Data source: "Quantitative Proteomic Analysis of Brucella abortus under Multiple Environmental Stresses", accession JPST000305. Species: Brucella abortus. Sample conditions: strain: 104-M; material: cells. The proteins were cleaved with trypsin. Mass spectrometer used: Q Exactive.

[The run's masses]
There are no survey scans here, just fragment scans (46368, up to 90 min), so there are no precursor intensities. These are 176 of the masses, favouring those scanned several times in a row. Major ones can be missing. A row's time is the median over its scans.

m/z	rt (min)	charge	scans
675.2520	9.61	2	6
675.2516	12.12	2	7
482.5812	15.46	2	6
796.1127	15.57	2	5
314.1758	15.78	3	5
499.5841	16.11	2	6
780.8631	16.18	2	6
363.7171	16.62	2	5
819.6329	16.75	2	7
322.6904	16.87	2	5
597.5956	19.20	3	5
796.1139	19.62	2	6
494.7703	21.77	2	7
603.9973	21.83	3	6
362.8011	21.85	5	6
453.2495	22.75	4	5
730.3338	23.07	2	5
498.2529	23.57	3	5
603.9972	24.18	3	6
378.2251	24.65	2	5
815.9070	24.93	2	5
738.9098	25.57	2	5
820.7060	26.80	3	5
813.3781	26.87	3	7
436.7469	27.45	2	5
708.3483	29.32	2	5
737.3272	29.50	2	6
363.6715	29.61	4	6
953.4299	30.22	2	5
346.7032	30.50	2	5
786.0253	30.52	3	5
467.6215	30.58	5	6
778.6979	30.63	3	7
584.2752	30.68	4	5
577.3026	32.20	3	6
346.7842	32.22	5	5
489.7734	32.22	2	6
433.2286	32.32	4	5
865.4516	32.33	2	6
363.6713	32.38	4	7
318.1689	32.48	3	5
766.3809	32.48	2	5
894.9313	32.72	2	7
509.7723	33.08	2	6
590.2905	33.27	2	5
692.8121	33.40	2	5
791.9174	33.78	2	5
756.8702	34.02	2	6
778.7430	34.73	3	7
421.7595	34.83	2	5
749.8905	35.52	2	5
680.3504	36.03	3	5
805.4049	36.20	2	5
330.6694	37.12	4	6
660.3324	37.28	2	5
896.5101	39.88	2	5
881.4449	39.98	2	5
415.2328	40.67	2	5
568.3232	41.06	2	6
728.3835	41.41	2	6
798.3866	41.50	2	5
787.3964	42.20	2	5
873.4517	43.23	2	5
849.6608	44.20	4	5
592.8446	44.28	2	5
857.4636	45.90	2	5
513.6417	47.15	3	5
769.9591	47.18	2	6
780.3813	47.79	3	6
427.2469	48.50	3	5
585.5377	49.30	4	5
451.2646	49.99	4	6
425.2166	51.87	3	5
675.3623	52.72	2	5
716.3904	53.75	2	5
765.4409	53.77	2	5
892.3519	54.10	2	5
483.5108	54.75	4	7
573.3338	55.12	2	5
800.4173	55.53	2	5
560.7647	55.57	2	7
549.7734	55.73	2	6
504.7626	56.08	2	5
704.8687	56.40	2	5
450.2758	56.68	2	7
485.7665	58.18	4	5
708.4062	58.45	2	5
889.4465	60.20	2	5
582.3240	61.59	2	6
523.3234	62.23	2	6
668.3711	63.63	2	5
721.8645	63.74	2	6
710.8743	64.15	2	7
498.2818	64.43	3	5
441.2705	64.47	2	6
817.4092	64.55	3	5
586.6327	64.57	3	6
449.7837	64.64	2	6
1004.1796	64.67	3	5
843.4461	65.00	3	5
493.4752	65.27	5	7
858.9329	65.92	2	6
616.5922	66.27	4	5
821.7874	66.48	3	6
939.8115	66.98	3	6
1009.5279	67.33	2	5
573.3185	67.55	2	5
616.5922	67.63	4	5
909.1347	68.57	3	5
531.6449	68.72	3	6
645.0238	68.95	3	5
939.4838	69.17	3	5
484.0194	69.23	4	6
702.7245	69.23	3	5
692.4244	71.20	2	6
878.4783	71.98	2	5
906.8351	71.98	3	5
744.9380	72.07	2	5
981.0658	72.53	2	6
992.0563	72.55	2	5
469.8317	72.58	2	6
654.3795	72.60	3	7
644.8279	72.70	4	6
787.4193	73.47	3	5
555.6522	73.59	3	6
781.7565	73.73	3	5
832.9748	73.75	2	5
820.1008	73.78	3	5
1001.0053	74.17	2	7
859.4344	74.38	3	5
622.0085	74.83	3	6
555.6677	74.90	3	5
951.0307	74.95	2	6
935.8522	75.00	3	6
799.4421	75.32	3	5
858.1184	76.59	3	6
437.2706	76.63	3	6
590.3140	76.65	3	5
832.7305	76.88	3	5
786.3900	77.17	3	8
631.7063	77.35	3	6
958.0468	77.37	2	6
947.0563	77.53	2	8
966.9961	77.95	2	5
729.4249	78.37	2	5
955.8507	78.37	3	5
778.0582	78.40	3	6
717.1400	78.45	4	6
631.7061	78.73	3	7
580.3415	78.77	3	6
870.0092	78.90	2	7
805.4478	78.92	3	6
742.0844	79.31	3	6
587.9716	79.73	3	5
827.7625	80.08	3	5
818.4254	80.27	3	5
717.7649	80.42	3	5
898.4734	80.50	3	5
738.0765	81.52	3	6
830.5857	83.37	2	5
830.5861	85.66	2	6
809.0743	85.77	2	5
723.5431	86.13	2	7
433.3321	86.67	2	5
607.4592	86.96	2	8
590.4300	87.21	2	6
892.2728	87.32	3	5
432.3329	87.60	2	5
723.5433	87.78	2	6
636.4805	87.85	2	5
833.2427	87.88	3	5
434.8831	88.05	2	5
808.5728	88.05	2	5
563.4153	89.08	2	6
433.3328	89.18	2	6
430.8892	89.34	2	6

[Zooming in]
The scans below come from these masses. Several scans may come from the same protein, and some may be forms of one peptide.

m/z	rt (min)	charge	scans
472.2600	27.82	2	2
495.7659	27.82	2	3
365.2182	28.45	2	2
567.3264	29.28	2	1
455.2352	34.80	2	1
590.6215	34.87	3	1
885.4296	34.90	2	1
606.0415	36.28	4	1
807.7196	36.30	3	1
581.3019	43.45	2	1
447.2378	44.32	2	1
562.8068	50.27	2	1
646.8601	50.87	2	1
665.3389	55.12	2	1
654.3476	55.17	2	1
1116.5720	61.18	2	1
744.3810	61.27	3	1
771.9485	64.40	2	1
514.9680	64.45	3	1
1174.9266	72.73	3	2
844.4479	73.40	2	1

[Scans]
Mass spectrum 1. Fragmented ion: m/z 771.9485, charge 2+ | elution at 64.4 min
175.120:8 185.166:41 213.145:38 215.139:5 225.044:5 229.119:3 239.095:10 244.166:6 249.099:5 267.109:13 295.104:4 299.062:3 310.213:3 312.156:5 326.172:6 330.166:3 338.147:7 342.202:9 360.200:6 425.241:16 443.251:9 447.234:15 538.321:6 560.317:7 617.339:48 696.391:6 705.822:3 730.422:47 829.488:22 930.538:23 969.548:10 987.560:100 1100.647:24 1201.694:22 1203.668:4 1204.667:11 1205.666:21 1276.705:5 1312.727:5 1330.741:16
Plausible peptides:
1. LVETLGTVLGLSGQR (confidence 99%)
From: MoxR, moxR protein (moxR, Q57BW2)
Fragment ions:
175.120 → y1
360.200 → y3
447.234 → y4
560.317 → y5
617.339 → y6
730.422 → y7
829.488 → y8
930.538 → y9
987.560 → y10
1100.647 → y11
1201.694 → y12
1330.741 → y13
342.202 → b3
443.251 → b4
969.548 → y10-H2O
1312.727 → y13-H2O
425.241 → b4-H2O
538.321 → b5-H2O
696.391 → b7-H2O
185.166 → a2
215.139 → int. TL
229.119 → int. VE
312.156 → int. VET-H2O
330.166 → int. VET

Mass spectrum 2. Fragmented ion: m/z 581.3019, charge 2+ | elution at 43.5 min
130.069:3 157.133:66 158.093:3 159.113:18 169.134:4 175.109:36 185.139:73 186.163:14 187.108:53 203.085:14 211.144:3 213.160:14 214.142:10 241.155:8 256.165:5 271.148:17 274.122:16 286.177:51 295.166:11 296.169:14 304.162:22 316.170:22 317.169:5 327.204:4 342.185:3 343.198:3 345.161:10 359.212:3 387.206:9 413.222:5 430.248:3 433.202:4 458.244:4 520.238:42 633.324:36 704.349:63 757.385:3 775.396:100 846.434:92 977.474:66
Plausible peptides:
1. ALMAAALSEER (confidence 99%)
From: Nickel import system ATP-binding protein NikD (BruAb2_0688, Q577T9)
Fragment ions:
304.162 → y2
433.202 → y3
520.238 → y4
633.324 → y5
775.396 → y7
846.434 → y8
977.474 → y9
316.170 → b3
387.206 → b4
458.244 → b5
158.093 → y1-NH3
757.385 → y7-H2O
157.133 → a2
359.212 → a4
430.248 → a5
203.085 → int. MA
256.165 → int. AAL
274.122 → int. MAA
327.204 → int. AAAL
343.198 → int. AALS
345.161 → int. MAAA

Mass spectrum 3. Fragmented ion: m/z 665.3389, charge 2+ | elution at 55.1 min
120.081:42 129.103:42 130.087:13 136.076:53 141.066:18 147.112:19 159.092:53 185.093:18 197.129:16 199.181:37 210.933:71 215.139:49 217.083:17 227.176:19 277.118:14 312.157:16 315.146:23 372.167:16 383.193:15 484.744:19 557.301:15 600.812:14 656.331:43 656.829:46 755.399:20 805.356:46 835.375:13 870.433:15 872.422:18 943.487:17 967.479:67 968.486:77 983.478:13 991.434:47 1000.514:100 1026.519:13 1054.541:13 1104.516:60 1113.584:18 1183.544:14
Plausible peptides:
1. ESIGTVIFGQEK with a sodium ion in place of a proton (+21.982 Da); the site is not settled (confidence 40%)
From: MoxR, moxR protein (moxR, Q57BW2), if the peptide is right
Fragment ions:
147.112 → y1
943.487 → y8
1000.514 → y9
1113.584 → y10
557.301 → y10^2
600.812 → y11^2
217.083 → b2
1183.544 → b11
129.103 → y1-H2O
130.087 → y1-NH3
983.478 → y9-NH3
312.157 → b3-H2O
656.331 → precursor-H2O^2
656.829 → precursor-NH3^2
120.081 → F immonium

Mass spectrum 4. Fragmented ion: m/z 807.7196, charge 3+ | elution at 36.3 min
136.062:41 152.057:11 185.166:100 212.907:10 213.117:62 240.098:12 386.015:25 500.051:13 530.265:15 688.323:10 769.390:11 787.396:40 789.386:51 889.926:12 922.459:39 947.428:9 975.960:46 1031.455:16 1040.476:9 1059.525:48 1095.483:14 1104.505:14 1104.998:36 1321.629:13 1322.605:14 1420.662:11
Plausible peptides:
1. IVEQGDTEQVFDHPREEYTK as its M+1 isotope (confidence 90%)
From: Nickel import system ATP-binding protein NikD (BruAb2_0688, Q577T9)
Fragment ions:
922.459 → y7
1059.525 → y8
530.265 → y8^2
1321.629 → y10
1420.662 → y11
889.926 → y14^2
947.428 → y15^2
975.960 → y16^2
1104.505 → y18^2
1031.455 → y17-NH3^2
1095.483 → y18-H2O^2
185.166 → a2
1104.998 → y18^2 13C

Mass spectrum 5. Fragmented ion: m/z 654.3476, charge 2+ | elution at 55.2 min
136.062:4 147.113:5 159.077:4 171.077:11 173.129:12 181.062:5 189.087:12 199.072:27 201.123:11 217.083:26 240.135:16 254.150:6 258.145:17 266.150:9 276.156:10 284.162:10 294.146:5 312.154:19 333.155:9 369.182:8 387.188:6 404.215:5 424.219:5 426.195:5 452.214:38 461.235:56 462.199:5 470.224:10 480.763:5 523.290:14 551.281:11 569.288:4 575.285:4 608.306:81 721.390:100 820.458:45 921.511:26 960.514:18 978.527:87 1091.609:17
Plausible peptides:
1. ESIGTVIFGQEK (confidence 99%)
From: MoxR, moxR protein (moxR, Q57BW2)
Fragment ions:
147.113 → y1
276.156 → y2
404.215 → y3
461.235 → y4
608.306 → y5
721.390 → y6
820.458 → y7
921.511 → y8
978.527 → y9
1091.609 → y10
217.083 → b2
387.188 → b4
258.145 → y2-H2O
960.514 → y9-H2O
480.763 → y9-H2O^2
199.072 → b2-H2O
312.154 → b3-H2O
470.224 → b5-H2O
189.087 → a2
159.077 → int. GT
173.129 → int. SI-CO
201.123 → int. SI
333.155 → int. FGQ
462.199 → int. FGQE

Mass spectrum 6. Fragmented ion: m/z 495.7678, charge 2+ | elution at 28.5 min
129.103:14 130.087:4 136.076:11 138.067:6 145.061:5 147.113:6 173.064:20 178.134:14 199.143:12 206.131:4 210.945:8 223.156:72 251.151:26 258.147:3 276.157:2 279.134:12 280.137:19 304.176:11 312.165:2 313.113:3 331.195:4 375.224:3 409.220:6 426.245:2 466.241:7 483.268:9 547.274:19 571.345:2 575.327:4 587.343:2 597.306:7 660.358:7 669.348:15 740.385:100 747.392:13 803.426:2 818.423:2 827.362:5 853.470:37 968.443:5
Plausible peptides:
1. HIAWGPGPR (confidence 99%)
From: MoxR, moxR protein (moxR, Q57BW2)
Fragment ions:
426.245 → y4
483.268 → y5
669.348 → y6
740.385 → y7
853.470 → y8
251.151 → b2
312.165 → y3-NH3
409.220 → y4-NH3
466.241 → y5-NH3
304.176 → b3-H2O
547.274 → b5-H2O
223.156 → a2

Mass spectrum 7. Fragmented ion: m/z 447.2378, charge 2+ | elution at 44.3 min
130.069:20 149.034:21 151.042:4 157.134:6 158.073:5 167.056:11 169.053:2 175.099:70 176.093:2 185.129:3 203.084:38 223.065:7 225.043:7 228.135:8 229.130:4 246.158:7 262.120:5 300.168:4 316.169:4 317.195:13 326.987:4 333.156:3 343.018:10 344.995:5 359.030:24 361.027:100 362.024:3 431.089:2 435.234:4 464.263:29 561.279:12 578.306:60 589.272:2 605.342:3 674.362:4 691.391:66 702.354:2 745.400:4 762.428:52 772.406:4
Plausible peptides:
1. MALNFAAR (confidence 99%)
From: MoxR, moxR protein (moxR, Q57BW2)
Fragment ions:
246.158 → y2
317.195 → y3
464.263 → y4
578.306 → y5
691.391 → y6
762.428 → y7
203.084 → b2
316.169 → b3
229.130 → y2-NH3
300.168 → y3-NH3
561.279 → y5-NH3
674.362 → y6-NH3
745.400 → y7-NH3
157.134 → int. AL-CO
185.129 → int. AL
228.135 → int. LN
262.120 → int. NF
333.156 → int. NFA

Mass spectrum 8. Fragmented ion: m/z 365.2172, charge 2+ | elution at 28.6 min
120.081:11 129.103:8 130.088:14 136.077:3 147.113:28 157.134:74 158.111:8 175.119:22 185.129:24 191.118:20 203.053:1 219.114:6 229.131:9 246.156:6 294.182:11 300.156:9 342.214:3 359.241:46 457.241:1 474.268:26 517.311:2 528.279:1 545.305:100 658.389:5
Plausible peptides:
1. ALADIAR (confidence 99%)
From: MoxR, moxR protein (moxR, Q57BW2)
Fragment ions:
175.119 → y1
246.156 → y2
359.241 → y3
474.268 → y4
545.305 → y5
658.389 → y6
185.129 → b2
229.131 → y2-NH3
342.214 → y3-NH3
457.241 → y4-NH3
528.279 → y5-NH3
157.134 → a2
300.156 → int. LAD

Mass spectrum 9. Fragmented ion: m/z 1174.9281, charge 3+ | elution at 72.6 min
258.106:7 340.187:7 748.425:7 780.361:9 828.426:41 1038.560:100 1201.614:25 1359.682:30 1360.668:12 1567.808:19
Plausible peptides:
1. YDLPAPFHVLATQNPLEQEGTYPLPEAQLDR (confidence 60%)
From: MoxR, moxR protein (moxR, Q57BW2), if the peptide is right
Fragment ions:
828.426 → y7
1038.560 → y9
1201.614 → y10
1359.682 → y12
1567.808 → b14
340.187 → int. PLE

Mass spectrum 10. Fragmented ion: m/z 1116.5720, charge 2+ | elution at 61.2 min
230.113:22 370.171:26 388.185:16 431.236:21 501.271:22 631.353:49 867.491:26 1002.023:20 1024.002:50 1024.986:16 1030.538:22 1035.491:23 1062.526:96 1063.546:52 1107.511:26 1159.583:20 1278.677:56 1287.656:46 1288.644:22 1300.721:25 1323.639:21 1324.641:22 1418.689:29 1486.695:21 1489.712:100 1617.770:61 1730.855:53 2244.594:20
Plausible peptides:
1. TQSALLQAMQEYHVTVAGQR as its M+1 isotope (confidence 99%)
From: MoxR, moxR protein (moxR, Q57BW2)
Fragment ions:
431.236 → y4
631.353 → y6
867.491 → y8
1030.538 → y9
1159.583 → y10
1287.656 → y11
1418.689 → y12
1489.712 → y13
1617.770 → y14
1730.855 → y15
230.113 → b2
388.185 → b4
501.271 → b5
370.171 → b4-H2O

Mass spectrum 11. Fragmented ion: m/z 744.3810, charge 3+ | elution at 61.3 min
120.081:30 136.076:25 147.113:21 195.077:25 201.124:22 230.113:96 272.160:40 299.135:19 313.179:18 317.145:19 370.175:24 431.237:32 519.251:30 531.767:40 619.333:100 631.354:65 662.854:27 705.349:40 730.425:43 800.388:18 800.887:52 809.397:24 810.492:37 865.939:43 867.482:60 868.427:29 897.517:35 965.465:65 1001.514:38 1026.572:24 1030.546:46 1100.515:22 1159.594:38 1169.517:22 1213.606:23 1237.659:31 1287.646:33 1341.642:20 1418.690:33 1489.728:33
Plausible peptides:
1. TQSALLQAMQEYHVTVAGQR (confidence 99%)
From: MoxR, moxR protein (moxR, Q57BW2)
Fragment ions:
431.237 → y4
631.354 → y6
730.425 → y7
867.482 → y8
1030.546 → y9
1159.594 → y10
1287.646 → y11
1418.690 → y12
1489.728 → y13
809.397 → y14^2
865.939 → y15^2
1001.514 → y18^2
230.113 → b2
317.145 → b3
800.388 → y14-H2O^2
299.135 → b3-H2O
370.175 → b4-H2O
201.124 → int. VT
272.160 → int. SAL
136.076 → Y immonium

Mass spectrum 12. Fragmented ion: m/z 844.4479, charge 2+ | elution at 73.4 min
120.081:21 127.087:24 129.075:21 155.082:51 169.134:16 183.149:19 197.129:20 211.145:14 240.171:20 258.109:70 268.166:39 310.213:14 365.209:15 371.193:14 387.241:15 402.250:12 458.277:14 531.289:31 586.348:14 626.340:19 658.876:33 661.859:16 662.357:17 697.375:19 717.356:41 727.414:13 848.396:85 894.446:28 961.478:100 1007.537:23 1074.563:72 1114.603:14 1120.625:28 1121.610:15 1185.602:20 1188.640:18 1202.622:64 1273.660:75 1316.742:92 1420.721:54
Plausible peptides:
1. GPIFAQLLMADEINR (confidence 99%)
From: MoxR, moxR protein (moxR, Q57BW2)
Fragment ions:
402.250 → y3
531.289 → y4
717.356 → y6
848.396 → y7
961.478 → y8
1074.563 → y9
1202.622 → y10
1273.660 → y11
1420.721 → y12
155.082 → b2
268.166 → b3
727.414 → b7
1185.602 → y10-NH3
127.087 → a2
240.171 → a3
183.149 → int. PI-CO
211.145 → int. PI
120.081 → F immonium

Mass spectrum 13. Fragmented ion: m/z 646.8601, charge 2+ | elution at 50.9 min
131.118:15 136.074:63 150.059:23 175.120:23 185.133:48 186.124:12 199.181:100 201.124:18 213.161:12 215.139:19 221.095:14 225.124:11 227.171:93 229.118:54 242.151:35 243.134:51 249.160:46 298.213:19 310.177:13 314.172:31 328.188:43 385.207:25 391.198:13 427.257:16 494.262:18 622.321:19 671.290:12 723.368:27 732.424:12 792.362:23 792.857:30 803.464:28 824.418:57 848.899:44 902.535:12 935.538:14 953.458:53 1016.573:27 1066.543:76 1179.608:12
Plausible peptides:
1. ILLETTGAFEAK (confidence 99%)
From: MoxR, moxR protein (moxR, Q57BW2)
Fragment ions:
494.262 → y4
622.321 → y6
723.368 → y7
824.418 → y8
953.458 → y9
1066.543 → y10
201.124 → y2-NH3
199.181 → a2
Likely interfering peptide: YINVASQVLTGK/2 at m/z 646.87, with b3 391.198, y7 732.424, y8 803.464, y9 902.535, y10 1016.573

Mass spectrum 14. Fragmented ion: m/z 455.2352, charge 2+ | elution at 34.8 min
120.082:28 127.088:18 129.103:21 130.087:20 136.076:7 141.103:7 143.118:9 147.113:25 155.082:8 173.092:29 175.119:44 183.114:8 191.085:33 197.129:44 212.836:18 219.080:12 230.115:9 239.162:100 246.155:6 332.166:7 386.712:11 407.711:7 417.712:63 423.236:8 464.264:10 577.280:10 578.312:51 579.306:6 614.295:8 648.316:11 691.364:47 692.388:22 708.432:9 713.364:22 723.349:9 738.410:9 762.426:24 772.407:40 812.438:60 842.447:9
Against scan 7, this peptide measures about 15.99 Da heavier. Recurring here: scan 7's y2, y4, y5 and y7. Moved by the same mass: that scan's b2 to 219.080, b3 to 332.166.
Plausible peptides:
1. M(+15.99)ALNFAAR (confidence 99%)
From: MoxR, moxR protein (moxR, Q57BW2)
Fragment ions:
175.119 → y1
246.155 → y2
464.264 → y4
578.312 → y5
762.426 → y7
219.080 → b2
332.166 → b3
155.082 → b2-CH4SO
191.085 → a2
423.236 → precursor-CH4SO^2
120.082 → F immonium

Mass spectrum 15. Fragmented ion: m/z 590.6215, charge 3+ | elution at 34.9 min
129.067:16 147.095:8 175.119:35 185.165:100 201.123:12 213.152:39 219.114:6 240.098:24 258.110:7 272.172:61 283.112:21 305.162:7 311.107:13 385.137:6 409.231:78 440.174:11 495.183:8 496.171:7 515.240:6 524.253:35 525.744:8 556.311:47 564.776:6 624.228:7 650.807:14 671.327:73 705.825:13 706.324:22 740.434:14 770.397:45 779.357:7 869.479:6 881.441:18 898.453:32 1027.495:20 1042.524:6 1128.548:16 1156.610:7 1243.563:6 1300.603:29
Plausible peptides:
1. IVEQGDTEQVFDHPR (confidence 99%)
From: Nickel import system ATP-binding protein NikD (BruAb2_0688, Q577T9)
Fragment ions:
175.119 → y1
272.172 → y2
409.231 → y3
524.253 → y4
671.327 → y5
770.397 → y6
898.453 → y7
1027.495 → y8
1128.548 → y9
564.776 → y9^2
1243.563 → y10
1300.603 → y11
650.807 → y11^2
779.357 → y13^2
705.825 → y12-H2O^2
706.324 → y12-NH3^2
185.165 → a2
240.098 → int. EQ-H2O
258.110 → int. EQ

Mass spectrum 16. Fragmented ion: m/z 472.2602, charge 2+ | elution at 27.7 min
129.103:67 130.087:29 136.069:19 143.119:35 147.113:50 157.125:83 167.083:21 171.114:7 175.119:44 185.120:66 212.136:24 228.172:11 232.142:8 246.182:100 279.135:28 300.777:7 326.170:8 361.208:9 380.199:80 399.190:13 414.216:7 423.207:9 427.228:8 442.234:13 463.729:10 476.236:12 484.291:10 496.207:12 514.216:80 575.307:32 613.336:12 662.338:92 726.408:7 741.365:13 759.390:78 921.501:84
Plausible peptides:
1. LAPSVDDVK (confidence 99%)
From: MoxR, moxR protein (moxR, Q57BW2)
Fragment ions:
147.113 → y1
246.182 → y2
361.208 → y3
476.236 → y4
575.307 → y5
662.338 → y6
759.390 → y7
380.199 → y7^2
129.103 → y1-H2O
130.087 → y1-NH3
228.172 → y2-H2O
399.190 → int. PSVD
514.216 → int. PSVDD

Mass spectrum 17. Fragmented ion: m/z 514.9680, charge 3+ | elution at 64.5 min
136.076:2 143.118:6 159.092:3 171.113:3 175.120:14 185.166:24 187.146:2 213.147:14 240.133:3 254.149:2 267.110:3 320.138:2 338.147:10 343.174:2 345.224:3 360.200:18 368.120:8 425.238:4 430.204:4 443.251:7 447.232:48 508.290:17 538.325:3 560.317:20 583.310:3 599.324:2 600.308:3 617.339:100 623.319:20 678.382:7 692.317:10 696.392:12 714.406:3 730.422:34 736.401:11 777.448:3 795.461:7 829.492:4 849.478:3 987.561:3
Same neutral mass as scan 1, in a different charge state and at about the same time. The peaks in common include scan 1's y1, y3, y4, y5, y6, y7, y8 and y10.
Plausible peptides:
1. LVETLGTVLGLSGQR (confidence 99%)
From: MoxR, moxR protein (moxR, Q57BW2)
Fragment ions:
175.120 → y1
360.200 → y3
447.232 → y4
560.317 → y5
617.339 → y6
730.422 → y7
829.492 → y8
987.561 → y10
443.251 → b4
714.406 → b7
343.174 → y3-NH3
430.204 → y4-NH3
599.324 → y6-H2O
600.308 → y6-NH3
425.238 → b4-H2O
538.325 → b5-H2O
696.392 → b7-H2O
795.461 → b8-H2O
185.166 → a2
143.118 → int. LG-CO
171.113 → int. LG
Likely interfering peptide: EHAPWALLDYGIR/3 at m/z 514.27, with b2 267.110, b3 338.147, y3 345.224, y4 508.290, y5 623.319, b6 692.317, y6 736.401

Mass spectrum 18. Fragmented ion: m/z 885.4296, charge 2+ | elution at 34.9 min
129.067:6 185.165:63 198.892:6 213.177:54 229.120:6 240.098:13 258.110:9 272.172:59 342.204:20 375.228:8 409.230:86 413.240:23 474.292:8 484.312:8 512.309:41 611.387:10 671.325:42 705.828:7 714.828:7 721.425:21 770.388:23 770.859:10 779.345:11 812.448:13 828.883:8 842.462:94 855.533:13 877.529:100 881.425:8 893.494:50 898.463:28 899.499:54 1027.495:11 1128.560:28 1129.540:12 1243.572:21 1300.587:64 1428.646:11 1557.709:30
Same neutral mass as scan 15, in a different charge state and at about the same time. Shared peaks include scan 15's y5, y6, y7, y8, y9, y10, y11 and y13^2.
Plausible peptides:
1. IVEQGDTEQVFDHPR (confidence 99%)
From: Nickel import system ATP-binding protein NikD (BruAb2_0688, Q577T9)
Fragment ions:
272.172 → y2
409.230 → y3
671.325 → y5
770.388 → y6
898.463 → y7
1027.495 → y8
1128.560 → y9
1243.572 → y10
1300.587 → y11
1428.646 → y12
714.828 → y12^2
1557.709 → y13
779.345 → y13^2
828.883 → y14^2
342.204 → b3
881.425 → y7-NH3
705.828 → y12-H2O^2
185.165 → a2
229.120 → int. VE
240.098 → int. EQ-H2O
258.110 → int. EQ

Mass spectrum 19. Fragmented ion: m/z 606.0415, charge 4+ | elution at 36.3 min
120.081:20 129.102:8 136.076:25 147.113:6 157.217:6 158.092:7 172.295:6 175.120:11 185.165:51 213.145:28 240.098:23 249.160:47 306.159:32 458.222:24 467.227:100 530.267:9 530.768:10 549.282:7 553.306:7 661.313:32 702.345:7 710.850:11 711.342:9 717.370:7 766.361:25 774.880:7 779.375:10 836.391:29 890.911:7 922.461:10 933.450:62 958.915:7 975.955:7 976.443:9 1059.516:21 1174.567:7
Plausible peptides:
1. IVEQGDTEQVFDHPREEYTK as its M+1 isotope (confidence 90%)
From: Nickel import system ATP-binding protein NikD (BruAb2_0688, Q577T9)
Fragment ions:
147.113 → y1
922.461 → y7
1059.516 → y8
530.267 → y8^2
1174.567 → y9
661.313 → y10^2
710.850 → y11^2
774.880 → y12^2
975.955 → y16^2
129.102 → y1-H2O
702.345 → y11-NH3^2
766.361 → y12-NH3^2
185.165 → a2
120.081 → F immonium
136.076 → Y immonium
530.768 → y8^2 13C

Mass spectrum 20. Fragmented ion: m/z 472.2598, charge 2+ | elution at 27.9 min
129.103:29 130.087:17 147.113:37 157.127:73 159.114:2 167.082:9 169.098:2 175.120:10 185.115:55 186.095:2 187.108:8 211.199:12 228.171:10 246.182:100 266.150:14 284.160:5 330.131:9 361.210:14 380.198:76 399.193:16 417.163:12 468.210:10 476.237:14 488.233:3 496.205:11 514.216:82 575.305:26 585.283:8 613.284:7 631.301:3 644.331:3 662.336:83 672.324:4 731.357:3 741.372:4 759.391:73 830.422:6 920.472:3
Same precursor as scan 16 and at about the same time. Recurring here: scan 16's y1, y2, y3, y4, y5, y6, y7 and y7^2.
Plausible peptides:
1. LAPSVDDVK (confidence 99%)
From: MoxR, moxR protein (moxR, Q57BW2)
Fragment ions:
147.113 → y1
246.182 → y2
361.210 → y3
476.237 → y4
575.305 → y5
662.336 → y6
759.391 → y7
380.198 → y7^2
830.422 → y8
129.103 → y1-H2O
130.087 → y1-NH3
228.171 → y2-H2O
644.331 → y6-H2O
741.372 → y7-H2O
159.114 → int. SV-CO
169.098 → int. AP
187.108 → int. SV
266.150 → int. PSV-H2O
284.160 → int. PSV
330.131 → int. VDD
417.163 → int. SVDD
514.216 → int. PSVDD
613.284 → int. PSVDDV

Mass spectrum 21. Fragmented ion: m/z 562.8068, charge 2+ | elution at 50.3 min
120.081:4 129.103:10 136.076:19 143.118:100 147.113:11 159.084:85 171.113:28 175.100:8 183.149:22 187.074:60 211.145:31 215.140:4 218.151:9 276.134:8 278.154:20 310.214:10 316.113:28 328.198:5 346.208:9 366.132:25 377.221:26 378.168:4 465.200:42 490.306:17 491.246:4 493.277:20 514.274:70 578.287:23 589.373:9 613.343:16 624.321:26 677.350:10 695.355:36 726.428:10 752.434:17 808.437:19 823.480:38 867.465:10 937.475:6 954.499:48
Plausible peptides:
1. AVSDYVIVMK (confidence 99%)
From: Nickel import system ATP-binding protein NikD (BruAb2_0688, Q577T9)
Fragment ions:
147.113 → y1
278.154 → y2
377.221 → y3
490.306 → y4
589.373 → y5
752.434 → y6
867.465 → y7
954.499 → y8
171.113 → b2
129.103 → y1-H2O
937.475 → y8-NH3
143.118 → a2
366.132 → int. SDY
378.168 → int. DYV
465.200 → int. VSDY
136.076 → Y immonium
Likely interfering peptide: DAELAMFQAK/2 at m/z 562.28, with y2 218.151, b3 316.113, y3 346.208, y4 493.277, y5 624.321, y6 695.355, y7 808.437

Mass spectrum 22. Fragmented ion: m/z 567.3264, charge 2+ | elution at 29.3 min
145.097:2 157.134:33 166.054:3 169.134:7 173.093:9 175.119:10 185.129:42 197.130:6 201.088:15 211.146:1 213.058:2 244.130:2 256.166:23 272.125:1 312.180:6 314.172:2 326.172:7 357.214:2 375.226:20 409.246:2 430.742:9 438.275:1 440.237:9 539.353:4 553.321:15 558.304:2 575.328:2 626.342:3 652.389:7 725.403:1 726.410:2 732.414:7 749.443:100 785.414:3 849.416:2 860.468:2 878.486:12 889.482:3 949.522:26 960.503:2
Plausible peptides:
1. ALAEPVLQHR (confidence 99%)
From: MoxR, moxR protein (moxR, Q57BW2)
Fragment ions:
175.119 → y1
312.180 → y2
440.237 → y3
553.321 → y4
652.389 → y5
749.443 → y6
375.226 → y6^2
878.486 → y7
949.522 → y8
185.129 → b2
256.166 → b3
732.414 → y6-NH3
860.468 → y7-H2O
430.742 → y7-H2O^2
157.134 → a2
169.134 → int. PV-CO
173.093 → int. AE-CO
197.130 → int. PV
201.088 → int. AE
314.172 → int. LAE
326.172 → int. EPV
438.275 → int. PVLQ
575.328 → int. PVLQH

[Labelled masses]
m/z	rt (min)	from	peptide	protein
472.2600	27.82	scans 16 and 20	LAPSVDDVK	moxR
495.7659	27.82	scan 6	HIAWGPGPR	moxR
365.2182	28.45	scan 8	ALADIAR	moxR
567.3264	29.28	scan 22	ALAEPVLQHR	moxR
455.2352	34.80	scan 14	M(+15.99)ALNFAAR	moxR
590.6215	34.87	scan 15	IVEQGDTEQVFDHPR	Nickel import system ATP-binding protein NikD (Q577T9)
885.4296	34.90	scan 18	IVEQGDTEQVFDHPR	Nickel import system ATP-binding protein NikD (Q577T9)
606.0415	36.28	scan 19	IVEQGDTEQVFDHPREEYTK as its M+1 isotope	Nickel import system ATP-binding protein NikD (Q577T9)
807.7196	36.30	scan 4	IVEQGDTEQVFDHPREEYTK as its M+1 isotope	Nickel import system ATP-binding protein NikD (Q577T9)
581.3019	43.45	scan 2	ALMAAALSEER	Nickel import system ATP-binding protein NikD (Q577T9)
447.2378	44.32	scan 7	MALNFAAR	moxR
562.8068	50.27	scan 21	AVSDYVIVMK	Nickel import system ATP-binding protein NikD (Q577T9)
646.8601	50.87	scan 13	ILLETTGAFEAK	moxR
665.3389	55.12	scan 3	ESIGTVIFGQEK and a sodium ion in place of a proton (+21.982 Da), position not fixed by the fragments (only a guess)	moxR, if the peptide is right
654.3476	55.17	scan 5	ESIGTVIFGQEK	moxR
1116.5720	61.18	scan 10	TQSALLQAMQEYHVTVAGQR as its M+1 isotope	moxR
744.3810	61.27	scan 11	TQSALLQAMQEYHVTVAGQR	moxR
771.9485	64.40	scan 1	LVETLGTVLGLSGQR	moxR
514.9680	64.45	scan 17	LVETLGTVLGLSGQR	moxR
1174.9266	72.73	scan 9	YDLPAPFHVLATQNPLEQEGTYPLPEAQLDR (uncertain)	moxR, if the peptide is right
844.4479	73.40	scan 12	GPIFAQLLMADEINR	moxR

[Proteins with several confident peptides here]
- Scans 1, 5, 6, 7, 8, 10, 11, 12, 13, 14, 16, 17, 20 and 22: 10 peptides of MoxR, moxR protein (moxR, Q57BW2). These scans cover residues 22-28, 31-42, 70-84, 117-131, 136-155, 204-215, 264-272 and 291-317 of its 335 residues. Scans 3 and 9 may belong here too.
- Scans 2, 4, 15, 18, 19 and 21: 4 peptides of Nickel import system ATP-binding protein NikD (BruAb2_0688, Q577T9). These scans cover residues 488-497 and 501-531 of its 536 residues.